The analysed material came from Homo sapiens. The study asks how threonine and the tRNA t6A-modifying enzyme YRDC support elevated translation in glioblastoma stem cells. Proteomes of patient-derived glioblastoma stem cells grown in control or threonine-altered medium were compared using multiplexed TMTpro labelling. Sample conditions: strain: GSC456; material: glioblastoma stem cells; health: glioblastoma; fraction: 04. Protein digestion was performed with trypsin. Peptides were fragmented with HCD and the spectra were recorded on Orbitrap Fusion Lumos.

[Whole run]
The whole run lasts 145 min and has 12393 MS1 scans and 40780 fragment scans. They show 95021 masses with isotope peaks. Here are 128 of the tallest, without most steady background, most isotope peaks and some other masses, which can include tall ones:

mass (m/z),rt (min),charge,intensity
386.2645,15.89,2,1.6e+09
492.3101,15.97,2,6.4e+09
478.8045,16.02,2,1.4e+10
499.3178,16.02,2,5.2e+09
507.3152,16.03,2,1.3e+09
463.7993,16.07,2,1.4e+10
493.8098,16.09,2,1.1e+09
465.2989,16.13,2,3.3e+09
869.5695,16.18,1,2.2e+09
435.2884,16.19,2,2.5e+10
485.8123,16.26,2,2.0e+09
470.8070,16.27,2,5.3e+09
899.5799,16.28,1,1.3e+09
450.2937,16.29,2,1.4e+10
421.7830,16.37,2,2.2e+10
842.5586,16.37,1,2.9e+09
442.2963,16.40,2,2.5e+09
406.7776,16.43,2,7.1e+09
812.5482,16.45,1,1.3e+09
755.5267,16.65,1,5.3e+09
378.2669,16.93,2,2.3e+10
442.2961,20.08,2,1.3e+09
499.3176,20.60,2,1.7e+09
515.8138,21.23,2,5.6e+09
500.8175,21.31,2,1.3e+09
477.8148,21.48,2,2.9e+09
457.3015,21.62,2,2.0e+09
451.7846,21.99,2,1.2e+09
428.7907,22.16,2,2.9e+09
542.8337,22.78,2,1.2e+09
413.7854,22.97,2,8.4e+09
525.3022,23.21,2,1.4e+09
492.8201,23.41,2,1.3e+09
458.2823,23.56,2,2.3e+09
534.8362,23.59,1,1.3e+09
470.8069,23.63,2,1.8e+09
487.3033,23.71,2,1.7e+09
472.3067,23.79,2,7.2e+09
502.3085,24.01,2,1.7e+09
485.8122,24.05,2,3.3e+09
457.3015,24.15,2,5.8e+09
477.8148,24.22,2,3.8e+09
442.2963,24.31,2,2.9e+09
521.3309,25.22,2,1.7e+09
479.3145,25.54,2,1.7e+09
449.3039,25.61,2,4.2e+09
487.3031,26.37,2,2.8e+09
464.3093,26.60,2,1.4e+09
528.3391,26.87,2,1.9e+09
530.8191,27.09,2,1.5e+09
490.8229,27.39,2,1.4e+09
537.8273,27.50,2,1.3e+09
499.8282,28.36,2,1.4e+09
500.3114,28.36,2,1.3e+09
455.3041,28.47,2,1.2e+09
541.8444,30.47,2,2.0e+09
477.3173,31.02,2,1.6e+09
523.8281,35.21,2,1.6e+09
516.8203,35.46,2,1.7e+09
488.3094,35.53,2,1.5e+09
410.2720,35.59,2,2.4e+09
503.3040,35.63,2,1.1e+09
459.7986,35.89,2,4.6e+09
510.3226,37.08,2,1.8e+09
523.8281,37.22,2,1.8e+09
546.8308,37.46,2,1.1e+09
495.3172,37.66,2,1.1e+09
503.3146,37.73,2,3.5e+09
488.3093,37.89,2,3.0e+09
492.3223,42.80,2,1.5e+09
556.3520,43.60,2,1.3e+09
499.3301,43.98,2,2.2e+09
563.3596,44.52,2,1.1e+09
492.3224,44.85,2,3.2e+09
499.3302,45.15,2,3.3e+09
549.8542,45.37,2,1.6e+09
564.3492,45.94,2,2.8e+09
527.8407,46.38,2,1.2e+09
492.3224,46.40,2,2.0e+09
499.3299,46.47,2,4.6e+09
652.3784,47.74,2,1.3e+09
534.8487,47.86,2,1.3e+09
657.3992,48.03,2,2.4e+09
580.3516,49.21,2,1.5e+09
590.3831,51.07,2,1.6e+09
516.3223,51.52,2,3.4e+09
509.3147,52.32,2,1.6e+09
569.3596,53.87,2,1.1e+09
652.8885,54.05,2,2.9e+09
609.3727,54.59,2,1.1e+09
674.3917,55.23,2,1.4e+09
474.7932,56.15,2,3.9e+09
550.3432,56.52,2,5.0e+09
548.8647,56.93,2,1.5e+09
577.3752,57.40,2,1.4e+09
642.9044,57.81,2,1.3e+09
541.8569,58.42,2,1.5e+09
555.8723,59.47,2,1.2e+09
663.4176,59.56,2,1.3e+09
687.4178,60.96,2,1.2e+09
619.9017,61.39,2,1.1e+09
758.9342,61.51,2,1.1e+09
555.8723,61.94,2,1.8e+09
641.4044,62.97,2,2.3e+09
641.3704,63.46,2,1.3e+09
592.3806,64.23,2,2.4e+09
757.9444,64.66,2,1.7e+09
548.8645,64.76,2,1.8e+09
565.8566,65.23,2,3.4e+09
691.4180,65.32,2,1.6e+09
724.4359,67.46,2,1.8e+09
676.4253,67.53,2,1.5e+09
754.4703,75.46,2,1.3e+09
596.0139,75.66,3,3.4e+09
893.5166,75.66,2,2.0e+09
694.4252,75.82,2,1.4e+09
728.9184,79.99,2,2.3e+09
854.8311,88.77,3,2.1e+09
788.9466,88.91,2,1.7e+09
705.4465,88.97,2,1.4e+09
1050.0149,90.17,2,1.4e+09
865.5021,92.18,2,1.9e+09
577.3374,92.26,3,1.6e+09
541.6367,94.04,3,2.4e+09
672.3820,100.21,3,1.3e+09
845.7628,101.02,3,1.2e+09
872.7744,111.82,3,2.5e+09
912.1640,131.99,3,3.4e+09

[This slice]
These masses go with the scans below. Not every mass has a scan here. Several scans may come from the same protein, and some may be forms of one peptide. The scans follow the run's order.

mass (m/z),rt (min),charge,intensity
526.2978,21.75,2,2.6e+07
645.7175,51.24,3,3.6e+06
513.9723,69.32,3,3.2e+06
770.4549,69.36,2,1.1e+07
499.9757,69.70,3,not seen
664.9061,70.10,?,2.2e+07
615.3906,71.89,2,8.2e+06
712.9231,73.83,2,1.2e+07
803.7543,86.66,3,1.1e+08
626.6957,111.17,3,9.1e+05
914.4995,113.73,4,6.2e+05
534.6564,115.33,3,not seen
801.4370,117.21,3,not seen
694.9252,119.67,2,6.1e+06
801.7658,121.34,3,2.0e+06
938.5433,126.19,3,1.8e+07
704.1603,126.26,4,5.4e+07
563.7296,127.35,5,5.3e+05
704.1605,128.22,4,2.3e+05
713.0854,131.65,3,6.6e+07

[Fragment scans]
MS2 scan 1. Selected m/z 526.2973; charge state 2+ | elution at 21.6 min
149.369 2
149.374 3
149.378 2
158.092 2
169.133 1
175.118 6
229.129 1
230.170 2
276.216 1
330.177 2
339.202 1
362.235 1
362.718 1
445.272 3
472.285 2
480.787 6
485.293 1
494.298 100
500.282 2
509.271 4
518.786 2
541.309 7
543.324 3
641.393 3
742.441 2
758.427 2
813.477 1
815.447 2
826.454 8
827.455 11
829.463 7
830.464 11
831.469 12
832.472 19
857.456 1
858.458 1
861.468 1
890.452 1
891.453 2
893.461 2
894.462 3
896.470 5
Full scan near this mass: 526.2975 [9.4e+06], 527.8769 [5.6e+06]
Sequences that fit:
1. [TMTpro]-GM[Oxidation]PVTAR: 90%
From: Peroxiredoxin-6 (PRDX6, P30041)
Fragment annotation:
* 158.092 = y1-NH3
* 175.118 = y1
* 229.129 = y2-NH3
* 330.177 = y3-NH3
* 362.235 = b1
* 445.272 = b2-CH4SO
* 494.298 = prec-CH4SO(2+)
* 509.271 = b2
* 543.324 = y5
* 641.393 = b4-CH4SO
* 742.441 = b5-CH4SO
* 813.477 = b6-CH4SO

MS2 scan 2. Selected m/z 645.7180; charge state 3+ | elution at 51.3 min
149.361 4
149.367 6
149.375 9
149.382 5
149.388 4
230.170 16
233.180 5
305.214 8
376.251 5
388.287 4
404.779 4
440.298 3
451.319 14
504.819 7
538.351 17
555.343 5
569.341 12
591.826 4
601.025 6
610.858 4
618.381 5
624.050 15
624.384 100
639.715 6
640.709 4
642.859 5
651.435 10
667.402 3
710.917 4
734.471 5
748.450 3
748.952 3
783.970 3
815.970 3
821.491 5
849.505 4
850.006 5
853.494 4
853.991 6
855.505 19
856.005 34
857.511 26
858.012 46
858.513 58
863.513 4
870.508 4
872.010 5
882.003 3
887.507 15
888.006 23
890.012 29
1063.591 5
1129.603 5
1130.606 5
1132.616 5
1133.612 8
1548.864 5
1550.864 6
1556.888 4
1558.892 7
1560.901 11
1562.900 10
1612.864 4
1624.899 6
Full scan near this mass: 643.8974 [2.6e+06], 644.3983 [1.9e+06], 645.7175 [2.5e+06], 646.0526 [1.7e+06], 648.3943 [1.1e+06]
Sequences that fit:
1. [TMTpro]-AK[TMTpro]AEEM[Oxidation]LSK[TMTpro]: 90%
From: Growth factor receptor-bound protein 2 (GRB2, P62993)
Fragment annotation:
* 305.214 = whole tag
* 376.251 = b1
* 404.779 = b2(2+)
* 440.298 = b3(2+)
* 451.319 = y1
* 504.819 = b4(2+)
* 538.351 = y2
* 569.341 = b5(2+)
* 624.384 = prec-CH4SO(3+)
* 639.715 = prec-H2O(3+)
* 642.859 = b6(2+)
* 651.435 = y3
* 734.471 = y4-CH4SO
* 863.513 = y5-CH4SO
* 1063.591 = y7-CH4SO

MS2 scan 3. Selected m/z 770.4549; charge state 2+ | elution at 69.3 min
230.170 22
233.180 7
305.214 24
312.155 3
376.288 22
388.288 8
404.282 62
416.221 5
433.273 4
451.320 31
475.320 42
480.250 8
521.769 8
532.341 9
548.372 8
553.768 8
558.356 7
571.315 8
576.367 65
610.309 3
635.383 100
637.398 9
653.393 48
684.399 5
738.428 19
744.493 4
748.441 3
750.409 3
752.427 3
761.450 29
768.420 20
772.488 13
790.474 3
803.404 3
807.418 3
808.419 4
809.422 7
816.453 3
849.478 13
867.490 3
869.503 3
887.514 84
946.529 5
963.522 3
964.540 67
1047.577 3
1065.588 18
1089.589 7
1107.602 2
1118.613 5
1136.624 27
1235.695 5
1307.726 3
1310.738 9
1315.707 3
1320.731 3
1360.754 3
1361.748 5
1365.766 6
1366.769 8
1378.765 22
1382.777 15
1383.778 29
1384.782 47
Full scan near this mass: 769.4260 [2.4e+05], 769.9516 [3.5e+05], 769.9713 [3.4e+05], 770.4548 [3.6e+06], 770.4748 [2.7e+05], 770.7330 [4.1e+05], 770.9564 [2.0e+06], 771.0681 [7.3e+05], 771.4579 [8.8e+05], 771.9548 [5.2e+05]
Sequences that fit:
1. [TMTpro]-VATPVDW[Oxidation]K[TMTpro]: 90%
From: Peroxiredoxin-6 (PRDX6, P30041)
Fragment annotation:
* 305.214 = whole tag
* 312.155 = internal-PVD
* 376.288 = a1
* 404.282 = b1
* 451.320 = y1
* 475.320 = b2
* 548.372 = a3
* 558.356 = b3-H2O
* 576.367 = b3
* 635.383 = y2-H2O
* 653.393 = y2
* 744.493 = a5
* 750.409 = y3-H2O
* 761.450 = prec-H2O(2+)
* 768.420 = y3
* 772.488 = b5
* 849.478 = y4-H2O
* 867.490 = y4
* 869.503 = b6-H2O
* 887.514 = b6
* 946.529 = y5-H2O
* 964.540 = y5
* 1047.577 = y6-H2O
* 1065.588 = y6
* 1089.589 = b7
* 1118.613 = y7-H2O
* 1136.624 = y7

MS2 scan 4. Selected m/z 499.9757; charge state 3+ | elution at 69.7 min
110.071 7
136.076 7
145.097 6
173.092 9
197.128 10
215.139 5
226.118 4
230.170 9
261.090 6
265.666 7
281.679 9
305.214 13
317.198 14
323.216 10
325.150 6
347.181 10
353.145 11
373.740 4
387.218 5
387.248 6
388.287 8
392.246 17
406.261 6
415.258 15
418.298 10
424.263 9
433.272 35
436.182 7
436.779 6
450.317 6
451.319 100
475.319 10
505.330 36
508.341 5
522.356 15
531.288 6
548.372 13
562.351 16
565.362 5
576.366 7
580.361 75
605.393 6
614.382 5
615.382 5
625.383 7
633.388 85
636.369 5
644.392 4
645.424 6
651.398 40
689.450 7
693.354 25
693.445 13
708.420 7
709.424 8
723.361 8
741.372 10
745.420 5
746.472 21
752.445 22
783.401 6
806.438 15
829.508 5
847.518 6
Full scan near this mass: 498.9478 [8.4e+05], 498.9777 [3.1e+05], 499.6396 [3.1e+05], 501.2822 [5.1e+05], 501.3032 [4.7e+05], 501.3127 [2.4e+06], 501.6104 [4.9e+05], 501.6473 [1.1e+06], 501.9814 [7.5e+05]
Sequences that fit:
1. [TMTpro]-SLQLTAEK[TMTpro]: 99%
From: Peroxiredoxin-6 (PRDX6, P30041)
Fragment annotation:
* 145.097 = internal-TA-CO
* 173.092 = internal-TA
* 197.128 = internal-LT-H2O
* 215.139 = internal-LT
* 281.679 = y2-H2O(2+)
* 305.214 = whole tag
* 317.198 = y3-H2O(2+)
* 392.246 = b1
* 424.263 = y5-H2O(2+)
* 433.272 = y5(2+)
* 451.319 = y1
* 505.330 = b2
* 562.351 = y2-H2O
* 580.361 = y2
* 605.393 = a3
* 615.382 = b3-H2O
* 633.388 = b3
* 651.398 = y3
* 746.472 = b4
* 752.445 = y4
* 829.508 = b5-H2O
* 847.518 = b5

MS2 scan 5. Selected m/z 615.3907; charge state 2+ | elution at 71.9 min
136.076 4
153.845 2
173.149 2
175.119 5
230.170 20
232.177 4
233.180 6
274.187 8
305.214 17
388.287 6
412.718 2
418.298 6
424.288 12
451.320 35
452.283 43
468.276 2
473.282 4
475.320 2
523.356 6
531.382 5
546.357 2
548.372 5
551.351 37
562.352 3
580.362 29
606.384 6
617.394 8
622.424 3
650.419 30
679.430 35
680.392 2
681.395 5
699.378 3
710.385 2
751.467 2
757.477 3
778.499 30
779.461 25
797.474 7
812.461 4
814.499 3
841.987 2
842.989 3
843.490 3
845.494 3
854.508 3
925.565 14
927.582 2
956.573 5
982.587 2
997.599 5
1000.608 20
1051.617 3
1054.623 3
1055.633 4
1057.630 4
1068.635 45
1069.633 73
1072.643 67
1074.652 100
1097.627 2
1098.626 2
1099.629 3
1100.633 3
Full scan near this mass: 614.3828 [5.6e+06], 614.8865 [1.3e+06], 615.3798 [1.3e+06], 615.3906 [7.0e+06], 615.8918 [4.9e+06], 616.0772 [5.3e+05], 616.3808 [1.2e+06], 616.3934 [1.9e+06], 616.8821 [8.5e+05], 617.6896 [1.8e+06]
Sequences that fit: none found

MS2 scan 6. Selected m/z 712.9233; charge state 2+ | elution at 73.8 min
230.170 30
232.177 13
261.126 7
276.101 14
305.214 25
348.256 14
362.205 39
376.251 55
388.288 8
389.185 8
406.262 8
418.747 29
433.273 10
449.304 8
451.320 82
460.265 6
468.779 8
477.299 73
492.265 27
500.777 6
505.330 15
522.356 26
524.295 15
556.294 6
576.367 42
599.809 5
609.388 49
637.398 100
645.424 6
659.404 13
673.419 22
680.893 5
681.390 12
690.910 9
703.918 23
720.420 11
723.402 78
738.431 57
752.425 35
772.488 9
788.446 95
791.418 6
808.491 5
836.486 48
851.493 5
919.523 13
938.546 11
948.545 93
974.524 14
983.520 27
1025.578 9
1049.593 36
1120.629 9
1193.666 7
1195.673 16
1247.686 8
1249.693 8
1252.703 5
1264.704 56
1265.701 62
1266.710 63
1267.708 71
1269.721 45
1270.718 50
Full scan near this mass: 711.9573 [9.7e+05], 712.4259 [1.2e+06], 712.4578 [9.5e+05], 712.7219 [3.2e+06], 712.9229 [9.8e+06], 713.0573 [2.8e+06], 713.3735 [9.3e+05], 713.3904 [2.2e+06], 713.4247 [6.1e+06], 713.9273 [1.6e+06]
Relative to scan 3, the neutral mass is about 115.06 Da lighter. Shared peaks include that scan's y1. Moved by the same mass: scan 3's b7 to 974.524 (b6 here), y4 to 752.425 (y3 here).
Sequences that fit:
1. [TMTpro]-ATPVDWK[TMTpro]: 99%
From: Peroxiredoxin-6 (PRDX6, P30041)
Fragment annotation:
* 305.214 = whole tag
* 348.256 = a1
* 376.251 = b1
* 449.304 = a2
* 451.320 = y1
* 477.299 = b2
* 637.398 = y2
* 645.424 = a4
* 673.419 = b4
* 703.918 = prec-H2O(2+)
* 752.425 = y3
* 788.446 = b5
* 851.493 = y4
* 948.545 = y5
* 974.524 = b6
* 1049.593 = y6

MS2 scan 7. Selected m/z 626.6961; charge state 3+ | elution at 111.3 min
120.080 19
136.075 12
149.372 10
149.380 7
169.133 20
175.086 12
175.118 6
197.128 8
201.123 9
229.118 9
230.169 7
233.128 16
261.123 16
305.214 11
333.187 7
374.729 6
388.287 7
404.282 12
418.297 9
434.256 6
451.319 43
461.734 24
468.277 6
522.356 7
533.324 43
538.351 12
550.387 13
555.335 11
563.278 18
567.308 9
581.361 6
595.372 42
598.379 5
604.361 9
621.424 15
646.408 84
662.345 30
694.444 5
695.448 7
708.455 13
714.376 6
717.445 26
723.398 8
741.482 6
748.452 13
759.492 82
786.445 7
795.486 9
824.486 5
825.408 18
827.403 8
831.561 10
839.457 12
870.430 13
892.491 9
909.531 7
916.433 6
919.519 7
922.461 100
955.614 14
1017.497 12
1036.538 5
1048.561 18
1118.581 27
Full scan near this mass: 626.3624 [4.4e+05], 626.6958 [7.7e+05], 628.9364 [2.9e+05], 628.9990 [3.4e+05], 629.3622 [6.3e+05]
Sequences that fit:
1. [TMTpro]-VEILPVPYVTEASR selected as M+1: 99%
From: Chondroitin sulfate synthase 2 (CHPF, Q8IZ52)
Fragment annotation:
* 136.075 = immonium Y
* 169.133 = internal-PV-CO
* 175.118 = y1
* 197.128 = internal-PV
* 201.123 = internal-VT
* 233.128 = internal-PY-CO
* 261.123 = internal-PY
* 305.214 = whole tag
* 333.187 = y3
* 404.282 = b1
* 461.734 = y8(2+)
* 533.324 = b2
* 563.278 = y5
* 646.408 = b3
* 662.345 = y6
* 741.482 = b4-H2O
* 759.492 = b4
* 825.408 = y7
* 922.461 = y8
* 955.614 = b6
* 1118.581 = y10

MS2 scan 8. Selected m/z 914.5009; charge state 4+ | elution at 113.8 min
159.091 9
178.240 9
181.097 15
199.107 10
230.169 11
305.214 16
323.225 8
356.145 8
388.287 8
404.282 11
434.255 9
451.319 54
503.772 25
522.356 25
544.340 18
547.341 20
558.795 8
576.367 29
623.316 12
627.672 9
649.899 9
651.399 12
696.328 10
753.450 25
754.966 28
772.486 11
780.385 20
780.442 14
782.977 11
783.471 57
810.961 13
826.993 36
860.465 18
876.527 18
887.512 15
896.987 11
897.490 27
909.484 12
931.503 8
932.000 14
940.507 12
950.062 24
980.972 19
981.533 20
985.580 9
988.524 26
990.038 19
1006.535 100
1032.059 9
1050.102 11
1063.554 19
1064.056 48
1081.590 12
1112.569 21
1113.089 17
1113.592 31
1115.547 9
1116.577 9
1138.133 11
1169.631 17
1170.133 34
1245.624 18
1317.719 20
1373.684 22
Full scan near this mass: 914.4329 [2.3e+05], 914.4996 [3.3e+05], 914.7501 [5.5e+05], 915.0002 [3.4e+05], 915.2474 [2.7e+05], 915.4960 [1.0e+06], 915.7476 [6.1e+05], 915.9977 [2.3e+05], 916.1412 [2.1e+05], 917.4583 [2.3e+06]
Compared with scan 3, the neutral mass is about 2115.08 Da heavier. The peaks in common include scan 3's b1, b3, b5, b6 and y1.
Sequences that fit:
1. [TMTpro]-VATPVDWK[TMTpro]DGDSVM[Oxidation]VLPTIPEEEAK[TMTpro]: 99%
From: Peroxiredoxin-6 (PRDX6, P30041)
Fragment annotation:
* 159.091 = immonium W
* 181.097 = internal-TP-H2O
* 199.107 = internal-TP
* 305.214 = whole tag
* 356.145 = internal-PEE
* 404.282 = b1
* 451.319 = y1
* 503.772 = y6(2+)
* 522.356 = y2
* 576.367 = b3
* 651.399 = y3
* 753.450 = b8(2+)
* 772.486 = b5
* 780.442 = y4
* 810.961 = b9(2+)
* 887.512 = b6
* 896.987 = b11(2+)
* 909.484 = y5
* 931.503 = b12-H2O(2+)
* 932.000 = y14(2+)
* 940.507 = b12(2+)
* 981.533 = b13-NH3(2+)
* 988.524 = y6-H2O
* 990.038 = b13(2+)
* 1006.535 = y6
* 1063.554 = b14(2+)
* 1064.056 = b14(2+) M+1
* 1113.089 = b15(2+)
* 1113.592 = b15(2+) M+1
* 1169.631 = b16(2+)
* 1170.133 = b16(2+) M+1
* 1317.719 = y9

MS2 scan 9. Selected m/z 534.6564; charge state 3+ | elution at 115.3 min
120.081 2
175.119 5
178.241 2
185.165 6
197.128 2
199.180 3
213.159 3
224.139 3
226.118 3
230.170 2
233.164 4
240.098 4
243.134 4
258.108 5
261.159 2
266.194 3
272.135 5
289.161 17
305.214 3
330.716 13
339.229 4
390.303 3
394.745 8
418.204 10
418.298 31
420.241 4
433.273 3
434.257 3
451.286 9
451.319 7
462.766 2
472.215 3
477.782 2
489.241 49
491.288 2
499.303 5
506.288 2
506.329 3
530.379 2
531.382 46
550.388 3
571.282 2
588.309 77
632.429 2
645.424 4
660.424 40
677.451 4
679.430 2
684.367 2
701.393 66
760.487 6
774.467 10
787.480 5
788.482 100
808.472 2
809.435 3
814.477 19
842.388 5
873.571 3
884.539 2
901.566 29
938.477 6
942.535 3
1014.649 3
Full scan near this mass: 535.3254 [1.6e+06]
Sequences that fit:
1. [TMTpro]-LLEQILVAENR: 99%
From: NAD(+) hydrolase SARM1 (SARM1, Q6SZW1)
Fragment annotation:
* 175.119 = y1
* 185.165 = internal-LV-CO
* 213.159 = internal-LV
* 240.098 = internal-EQ-H2O
* 243.134 = internal-LE
* 258.108 = internal-EQ
* 272.135 = y2-NH3
* 289.161 = y2
* 305.214 = whole tag
* 390.303 = a1
* 418.204 = y3
* 418.298 = b1
* 462.766 = y8-H2O(2+)
* 472.215 = y4-NH3
* 489.241 = y4
* 531.382 = b2
* 571.282 = y5-NH3
* 588.309 = y5
* 632.429 = a3
* 660.424 = b3
* 684.367 = y6-NH3
* 701.393 = y6
* 760.487 = a4
* 788.482 = b4
* 814.477 = y7
* 873.571 = a5
* 884.539 = b5-NH3
* 901.566 = b5
* 942.535 = y8
* 1014.649 = b6

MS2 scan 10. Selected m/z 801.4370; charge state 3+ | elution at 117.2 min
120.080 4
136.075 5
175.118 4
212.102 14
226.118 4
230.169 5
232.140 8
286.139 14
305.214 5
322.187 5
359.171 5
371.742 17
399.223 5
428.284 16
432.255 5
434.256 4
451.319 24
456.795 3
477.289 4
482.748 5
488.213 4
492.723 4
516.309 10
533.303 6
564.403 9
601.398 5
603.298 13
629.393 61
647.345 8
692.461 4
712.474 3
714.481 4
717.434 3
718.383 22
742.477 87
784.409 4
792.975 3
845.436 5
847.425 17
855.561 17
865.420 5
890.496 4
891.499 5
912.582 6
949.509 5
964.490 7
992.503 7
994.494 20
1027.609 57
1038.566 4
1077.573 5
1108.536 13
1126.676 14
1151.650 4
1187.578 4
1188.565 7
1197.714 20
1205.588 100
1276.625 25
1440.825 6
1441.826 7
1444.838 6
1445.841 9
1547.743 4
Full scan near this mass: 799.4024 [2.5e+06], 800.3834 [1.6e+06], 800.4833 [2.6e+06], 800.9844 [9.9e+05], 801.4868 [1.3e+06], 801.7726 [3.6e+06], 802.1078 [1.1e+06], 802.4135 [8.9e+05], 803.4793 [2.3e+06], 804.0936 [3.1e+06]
Sequences that fit:
1. [TMTpro]-PGGLLLGDVAPNFEANTTVGR: 99%
From: Peroxiredoxin-6 (PRDX6, P30041)
Fragment annotation:
* 120.080 = immonium F
* 175.118 = y1
* 212.102 = internal-PN
* 232.140 = y2
* 286.139 = internal-LGD
* 305.214 = whole tag
* 359.171 = internal-PNF
* 399.223 = internal-LLGD
* 432.255 = y4
* 488.213 = internal-PNFE
* 516.309 = b3
* 533.303 = y5
* 601.398 = a4
* 603.298 = y11(2+)
* 629.393 = b4
* 647.345 = y6
* 714.481 = a5
* 718.383 = y7
* 742.477 = b5
* 847.425 = y8
* 855.561 = b6
* 912.582 = b7
* 992.503 = y20-NH3(2+)
* 994.494 = y9
* 1027.609 = b8
* 1108.536 = y10
* 1126.676 = b9
* 1187.578 = y11-H2O
* 1188.565 = y11-NH3
* 1197.714 = b10
* 1205.588 = y11
* 1276.625 = y12
* 1547.743 = y15

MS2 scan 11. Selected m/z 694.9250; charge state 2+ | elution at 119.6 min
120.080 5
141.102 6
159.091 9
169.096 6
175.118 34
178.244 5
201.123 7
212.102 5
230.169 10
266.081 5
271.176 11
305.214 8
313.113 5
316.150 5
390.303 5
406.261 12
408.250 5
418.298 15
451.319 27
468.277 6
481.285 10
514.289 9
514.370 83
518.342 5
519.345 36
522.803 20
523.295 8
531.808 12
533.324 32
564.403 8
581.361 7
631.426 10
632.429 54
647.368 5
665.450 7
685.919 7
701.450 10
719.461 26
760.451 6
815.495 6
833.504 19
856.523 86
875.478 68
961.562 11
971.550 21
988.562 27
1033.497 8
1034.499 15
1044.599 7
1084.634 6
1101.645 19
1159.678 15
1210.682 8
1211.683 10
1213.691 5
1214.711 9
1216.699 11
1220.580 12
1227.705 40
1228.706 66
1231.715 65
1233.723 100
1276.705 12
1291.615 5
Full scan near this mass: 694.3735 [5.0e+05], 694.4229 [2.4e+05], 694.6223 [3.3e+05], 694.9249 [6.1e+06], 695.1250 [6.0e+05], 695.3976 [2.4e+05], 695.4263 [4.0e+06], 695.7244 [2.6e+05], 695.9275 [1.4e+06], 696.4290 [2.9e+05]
Sequences that fit:
1. [TMTpro]-LDGGLDLLLR: 99%
From: NAD(+) hydrolase SARM1 (SARM1, Q6SZW1)
Fragment annotation:
* 175.118 = y1
* 271.176 = y2-NH3
* 305.214 = whole tag
* 390.303 = a1
* 418.298 = b1
* 514.370 = y4
* 533.324 = b2
* 647.368 = b4
* 685.919 = prec-H2O(2+)
* 760.451 = b5
* 856.523 = y8
* 875.478 = b6
* 971.550 = y9
* 988.562 = b7
* 1101.645 = b8

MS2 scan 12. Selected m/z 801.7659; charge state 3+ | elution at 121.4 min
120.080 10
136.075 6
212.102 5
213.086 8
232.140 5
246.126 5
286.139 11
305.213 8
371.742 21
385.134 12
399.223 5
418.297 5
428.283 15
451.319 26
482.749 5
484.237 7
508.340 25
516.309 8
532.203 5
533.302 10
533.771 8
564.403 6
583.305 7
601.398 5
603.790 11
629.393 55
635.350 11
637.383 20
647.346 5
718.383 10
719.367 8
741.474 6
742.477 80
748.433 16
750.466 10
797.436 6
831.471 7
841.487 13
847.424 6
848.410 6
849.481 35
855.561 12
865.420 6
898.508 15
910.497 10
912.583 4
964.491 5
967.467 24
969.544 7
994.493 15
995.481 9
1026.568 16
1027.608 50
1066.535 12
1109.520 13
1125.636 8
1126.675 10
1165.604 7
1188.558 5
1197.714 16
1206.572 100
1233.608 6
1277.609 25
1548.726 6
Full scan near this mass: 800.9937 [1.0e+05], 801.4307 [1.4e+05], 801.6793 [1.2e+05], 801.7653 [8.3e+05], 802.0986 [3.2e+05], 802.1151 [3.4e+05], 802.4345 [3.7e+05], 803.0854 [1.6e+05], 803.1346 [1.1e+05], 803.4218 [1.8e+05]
Relative to scan 10, this peptide measures about 0.99 Da heavier. Shared peaks include that scan's b9, b10, y2, y5, y6, y7, y8 and y9. Shifted by that mass, divided by the ion's charge: scan 10's y10 to 1109.520, y11 to 1206.572, y11(2+) to 603.790, y12 to 1277.609, y15 to 1548.726.
Sequences that fit:
1. [TMTpro]-PGGLLLGDVAPN[Deamidated]FEANTTVGR: 95%
From: Peroxiredoxin-6 (PRDX6, P30041)
Fragment annotation:
* 120.080 = immonium F
* 213.086 = internal-PN[Deamidated]
* 232.140 = y2
* 286.139 = internal-LGD
* 305.213 = whole tag
* 399.223 = internal-LLGD
* 516.309 = b3
* 533.302 = y5
* 601.398 = a4
* 603.790 = y11(2+)
* 629.393 = b4
* 647.346 = y6
* 718.383 = y7
* 742.477 = b5
* 847.424 = y8
* 855.561 = b6
* 912.583 = b7
* 964.491 = y19-NH3(2+)
* 994.493 = y9
* 1027.608 = b8
* 1109.520 = y10
* 1126.675 = b9
* 1188.558 = y11-H2O
* 1197.714 = b10
* 1206.572 = y11
* 1277.609 = y12
* 1548.726 = y15

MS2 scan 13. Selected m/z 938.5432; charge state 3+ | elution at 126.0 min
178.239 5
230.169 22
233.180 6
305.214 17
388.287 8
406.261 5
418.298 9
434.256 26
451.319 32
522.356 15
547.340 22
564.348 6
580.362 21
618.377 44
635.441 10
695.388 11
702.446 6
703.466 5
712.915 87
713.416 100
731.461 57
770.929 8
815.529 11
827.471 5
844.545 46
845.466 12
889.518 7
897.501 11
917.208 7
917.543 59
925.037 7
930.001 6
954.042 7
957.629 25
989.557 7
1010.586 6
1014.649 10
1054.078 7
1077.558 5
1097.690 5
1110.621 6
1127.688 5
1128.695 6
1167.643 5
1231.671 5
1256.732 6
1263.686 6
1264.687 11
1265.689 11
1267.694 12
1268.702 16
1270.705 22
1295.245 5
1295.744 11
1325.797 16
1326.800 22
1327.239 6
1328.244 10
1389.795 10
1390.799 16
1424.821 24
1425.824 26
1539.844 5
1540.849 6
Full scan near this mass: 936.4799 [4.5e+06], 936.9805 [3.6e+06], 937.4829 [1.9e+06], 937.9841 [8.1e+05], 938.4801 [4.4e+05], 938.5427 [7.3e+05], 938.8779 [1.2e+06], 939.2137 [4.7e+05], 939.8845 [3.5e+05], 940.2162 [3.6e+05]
Sequences that fit:
1. [TMTpro]-ELAILLGM[Oxidation]LDPAEK[TMTpro]DEK[TMTpro]: 99%
From: Peroxiredoxin-6 (PRDX6, P30041)
Fragment annotation:
* 305.214 = whole tag
* 406.261 = a1
* 434.256 = b1
* 451.319 = y1
* 547.340 = b2
* 564.348 = y4(2+)
* 580.362 = y2
* 618.377 = b3
* 695.388 = y3
* 703.466 = a4
* 712.915 = y7(2+)
* 713.416 = y7(2+) M+1
* 731.461 = b4
* 844.545 = b5
* 845.466 = internal-PAEK[TMTpro]D
* 917.208 = prec-CH4SO(3+)
* 957.629 = b6
* 1014.649 = b7
* 1097.690 = b8-CH4SO
* 1127.688 = y4
* 1128.695 = y4 M+1
* 1256.732 = y5
* 1325.797 = b10-CH4SO
* 1326.800 = b10-CH4SO M+1
* 1389.795 = b10
* 1390.799 = b10 M+1
* 1424.821 = y7
* 1425.824 = y7 M+1
* 1539.844 = y8
* 1540.849 = y8 M+1

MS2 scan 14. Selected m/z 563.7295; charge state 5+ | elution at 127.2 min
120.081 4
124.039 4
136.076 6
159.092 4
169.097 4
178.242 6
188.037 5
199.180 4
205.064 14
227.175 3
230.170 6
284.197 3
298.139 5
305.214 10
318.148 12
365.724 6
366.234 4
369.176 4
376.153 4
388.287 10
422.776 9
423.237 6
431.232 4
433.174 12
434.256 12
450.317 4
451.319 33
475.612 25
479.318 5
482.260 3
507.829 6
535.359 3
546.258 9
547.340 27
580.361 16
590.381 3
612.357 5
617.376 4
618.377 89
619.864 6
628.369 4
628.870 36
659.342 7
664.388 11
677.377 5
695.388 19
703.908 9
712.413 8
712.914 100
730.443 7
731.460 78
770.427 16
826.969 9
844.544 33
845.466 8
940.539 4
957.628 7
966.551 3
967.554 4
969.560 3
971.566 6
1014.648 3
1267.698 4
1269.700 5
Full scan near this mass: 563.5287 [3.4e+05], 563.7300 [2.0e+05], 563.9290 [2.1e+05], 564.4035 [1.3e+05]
Sequences that fit:
1. [TMTpro]-ELAILLGM[Oxidation]LDPAEK[TMTpro]DEK[TMTpro] selected as M+1: 99%
From: Peroxiredoxin-6 (PRDX6, P30041)
Fragment annotation:
* 169.097 = internal-PA
* 199.180 = internal-IL-CO
* 205.064 = internal-GM[Oxidation]
* 227.175 = internal-IL
* 284.197 = internal-LLG
* 298.139 = internal-PAE
* 305.214 = whole tag
* 318.148 = internal-LGM[Oxidation]
* 376.153 = internal-M[Oxidation]LD
* 431.232 = internal-LLGM[Oxidation]
* 433.174 = internal-GM[Oxidation]LD
* 434.256 = b1
* 451.319 = y1
* 475.612 = y7(3+)
* 547.340 = b2
* 580.361 = y2
* 590.381 = a3
* 618.377 = b3
* 619.864 = y5-H2O(2+)
* 628.870 = y5(2+)
* 664.388 = y6(2+)
* 677.377 = y3-H2O
* 695.388 = y3
* 703.908 = y7-H2O(2+)
* 712.914 = y7(2+)
* 730.443 = internal-PAEK[TMTpro]
* 731.460 = b4
* 770.427 = y8(2+)
* 826.969 = y9(2+)
* 844.544 = b5
* 845.466 = internal-PAEK[TMTpro]D
* 957.628 = b6
* 1014.648 = b7

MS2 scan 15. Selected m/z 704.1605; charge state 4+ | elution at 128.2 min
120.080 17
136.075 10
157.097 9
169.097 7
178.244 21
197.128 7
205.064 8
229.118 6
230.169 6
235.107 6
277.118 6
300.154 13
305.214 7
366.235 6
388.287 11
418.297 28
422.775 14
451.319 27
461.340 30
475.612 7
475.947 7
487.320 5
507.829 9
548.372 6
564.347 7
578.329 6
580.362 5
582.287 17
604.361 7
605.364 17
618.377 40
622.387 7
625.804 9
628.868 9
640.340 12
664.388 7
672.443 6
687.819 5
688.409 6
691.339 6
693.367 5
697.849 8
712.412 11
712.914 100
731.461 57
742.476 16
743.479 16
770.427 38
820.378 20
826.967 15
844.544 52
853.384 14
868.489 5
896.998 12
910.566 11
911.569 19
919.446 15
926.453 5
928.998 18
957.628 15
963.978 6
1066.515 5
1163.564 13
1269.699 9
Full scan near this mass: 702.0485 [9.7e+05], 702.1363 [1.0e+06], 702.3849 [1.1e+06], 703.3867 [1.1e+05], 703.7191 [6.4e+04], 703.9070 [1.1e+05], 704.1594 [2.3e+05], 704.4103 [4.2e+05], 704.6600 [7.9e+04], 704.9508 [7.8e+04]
Same neutral mass as scan 13, at another charge, but 2 min later. Shared peaks include scan 13's b3, b4, b5, b6, y1, y2, y4(2+) and y7(2+).
Sequences that fit:
1. [TMTpro]-ELAILLGM[Oxidation]LDPAEK[TMTpro]DEK[TMTpro]: 98%
From: Peroxiredoxin-6 (PRDX6, P30041)
Fragment annotation:
* 169.097 = internal-PA
* 205.064 = internal-GM[Oxidation]
* 229.118 = internal-LD
* 305.214 = whole tag
* 451.319 = y1
* 475.612 = y7(3+)
* 475.947 = y7(3+) M+1
* 564.347 = y4(2+)
* 580.362 = y2
* 618.377 = b3
* 628.868 = y5(2+)
* 664.388 = y6(2+)
* 712.914 = y7(2+)
* 731.461 = b4
* 770.427 = y8(2+)
* 826.967 = y9(2+)
* 844.544 = b5
* 896.998 = y11-CH4SO(2+)
* 928.998 = y11(2+)
* 957.628 = b6

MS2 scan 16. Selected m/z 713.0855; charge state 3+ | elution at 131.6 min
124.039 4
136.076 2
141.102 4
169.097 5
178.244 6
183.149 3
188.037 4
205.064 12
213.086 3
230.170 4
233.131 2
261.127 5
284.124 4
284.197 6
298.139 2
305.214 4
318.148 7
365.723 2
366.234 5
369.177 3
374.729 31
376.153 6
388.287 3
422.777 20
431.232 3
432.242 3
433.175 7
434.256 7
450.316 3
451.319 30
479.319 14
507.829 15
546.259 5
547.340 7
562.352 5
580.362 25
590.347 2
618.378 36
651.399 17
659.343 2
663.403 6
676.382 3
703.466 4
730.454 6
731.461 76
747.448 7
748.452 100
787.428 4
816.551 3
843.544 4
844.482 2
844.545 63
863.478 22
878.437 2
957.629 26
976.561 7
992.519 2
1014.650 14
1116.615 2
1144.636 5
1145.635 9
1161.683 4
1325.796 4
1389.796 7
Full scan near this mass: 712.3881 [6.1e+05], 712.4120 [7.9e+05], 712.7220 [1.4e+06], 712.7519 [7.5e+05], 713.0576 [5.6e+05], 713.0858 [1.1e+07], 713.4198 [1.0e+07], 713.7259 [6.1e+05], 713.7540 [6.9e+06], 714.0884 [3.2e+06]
Compared with scan 13, the neutral mass is about 676.37 Da lighter. The peaks in common include that scan's b3, b4, b5, b6, b7, b10, y1 and y2. Moved by the same mass, divided by the ion's charge: scan 13's y7 to 748.452 (y4 here), y7(2+) to 374.729 (y4(2+) here), y8 to 863.478 (y5 here).
Sequences that fit:
1. [TMTpro]-ELAILLGM[Oxidation]LDPAEK[TMTpro]: 99%
From: Peroxiredoxin-6 (PRDX6, P30041)
Fragment annotation:
* 141.102 = internal-PA-CO
* 169.097 = internal-PA
* 205.064 = internal-GM[Oxidation]
* 213.086 = internal-DP
* 233.131 = internal-M[Oxidation]L-CO
* 261.127 = internal-M[Oxidation]L
* 284.124 = internal-DPA
* 284.197 = internal-LLG
* 298.139 = internal-PAE
* 305.214 = whole tag
* 318.148 = internal-LGM[Oxidation]
* 365.723 = y4-H2O(2+)
* 374.729 = y4(2+)
* 376.153 = internal-M[Oxidation]LD
* 431.232 = internal-LLGM[Oxidation]
* 432.242 = y5(2+)
* 433.175 = internal-GM[Oxidation]LD
* 434.256 = b1
* 451.319 = y1
* 547.340 = b2
* 562.352 = y2-H2O
* 580.362 = y2
* 618.378 = b3
* 651.399 = y3
* 703.466 = a4
* 731.461 = b4
* 748.452 = y4
* 816.551 = a5
* 844.545 = b5
* 863.478 = y5
* 957.629 = b6
* 976.561 = y6
* 1014.650 = b7
* 1116.615 = y8-CH4SO
* 1161.683 = b8
* 1325.796 = b10-CH4SO
* 1389.796 = b10

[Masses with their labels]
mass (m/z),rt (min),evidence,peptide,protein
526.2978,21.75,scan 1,[TMTpro]-GM[Oxidation]PVTAR,PRDX6
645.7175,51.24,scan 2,[TMTpro]-AK[TMTpro]AEEM[Oxidation]LSK[TMTpro],GRB2
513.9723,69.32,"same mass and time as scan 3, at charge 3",[TMTpro]-VATPVDW[Oxidation]K[TMTpro],PRDX6
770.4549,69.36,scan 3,[TMTpro]-VATPVDW[Oxidation]K[TMTpro],PRDX6
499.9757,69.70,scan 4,[TMTpro]-SLQLTAEK[TMTpro],PRDX6
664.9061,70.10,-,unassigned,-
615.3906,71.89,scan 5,unassigned,-
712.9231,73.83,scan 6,[TMTpro]-ATPVDWK[TMTpro],PRDX6
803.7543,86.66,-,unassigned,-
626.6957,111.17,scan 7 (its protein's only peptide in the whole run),[TMTpro]-VEILPVPYVTEASR selected as M+1,CHPF (rests on one peptide)
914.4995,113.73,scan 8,[TMTpro]-VATPVDWK[TMTpro]DGDSVM[Oxidation]VLPTIPEEEAK[TMTpro],PRDX6
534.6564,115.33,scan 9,[TMTpro]-LLEQILVAENR,SARM1
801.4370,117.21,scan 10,[TMTpro]-PGGLLLGDVAPNFEANTTVGR,PRDX6
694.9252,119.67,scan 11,[TMTpro]-LDGGLDLLLR,SARM1
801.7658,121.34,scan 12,[TMTpro]-PGGLLLGDVAPN[Deamidated]FEANTTVGR,PRDX6
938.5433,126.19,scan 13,[TMTpro]-ELAILLGM[Oxidation]LDPAEK[TMTpro]DEK[TMTpro],PRDX6
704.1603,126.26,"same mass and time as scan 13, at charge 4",[TMTpro]-ELAILLGM[Oxidation]LDPAEK[TMTpro]DEK[TMTpro],PRDX6
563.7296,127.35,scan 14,[TMTpro]-ELAILLGM[Oxidation]LDPAEK[TMTpro]DEK[TMTpro] selected as M+1,PRDX6
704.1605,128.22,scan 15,[TMTpro]-ELAILLGM[Oxidation]LDPAEK[TMTpro]DEK[TMTpro],PRDX6
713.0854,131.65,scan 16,[TMTpro]-ELAILLGM[Oxidation]LDPAEK[TMTpro],PRDX6

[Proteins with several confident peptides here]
- Scans 1, 3, 4, 6, 8, 10, 12, 13, 14, 15 and 16: 8 peptides of Peroxiredoxin-6 (PRDX6, P30041). These scans cover residues 2-22, 109-132, 166-173 and 175-199 of its 224 residues.
- Scans 9 and 11: 2 peptides of NAD(+) hydrolase SARM1 (SARM1, Q6SZW1). These scans cover residues 122-131 and 147-157 of its 724 residues.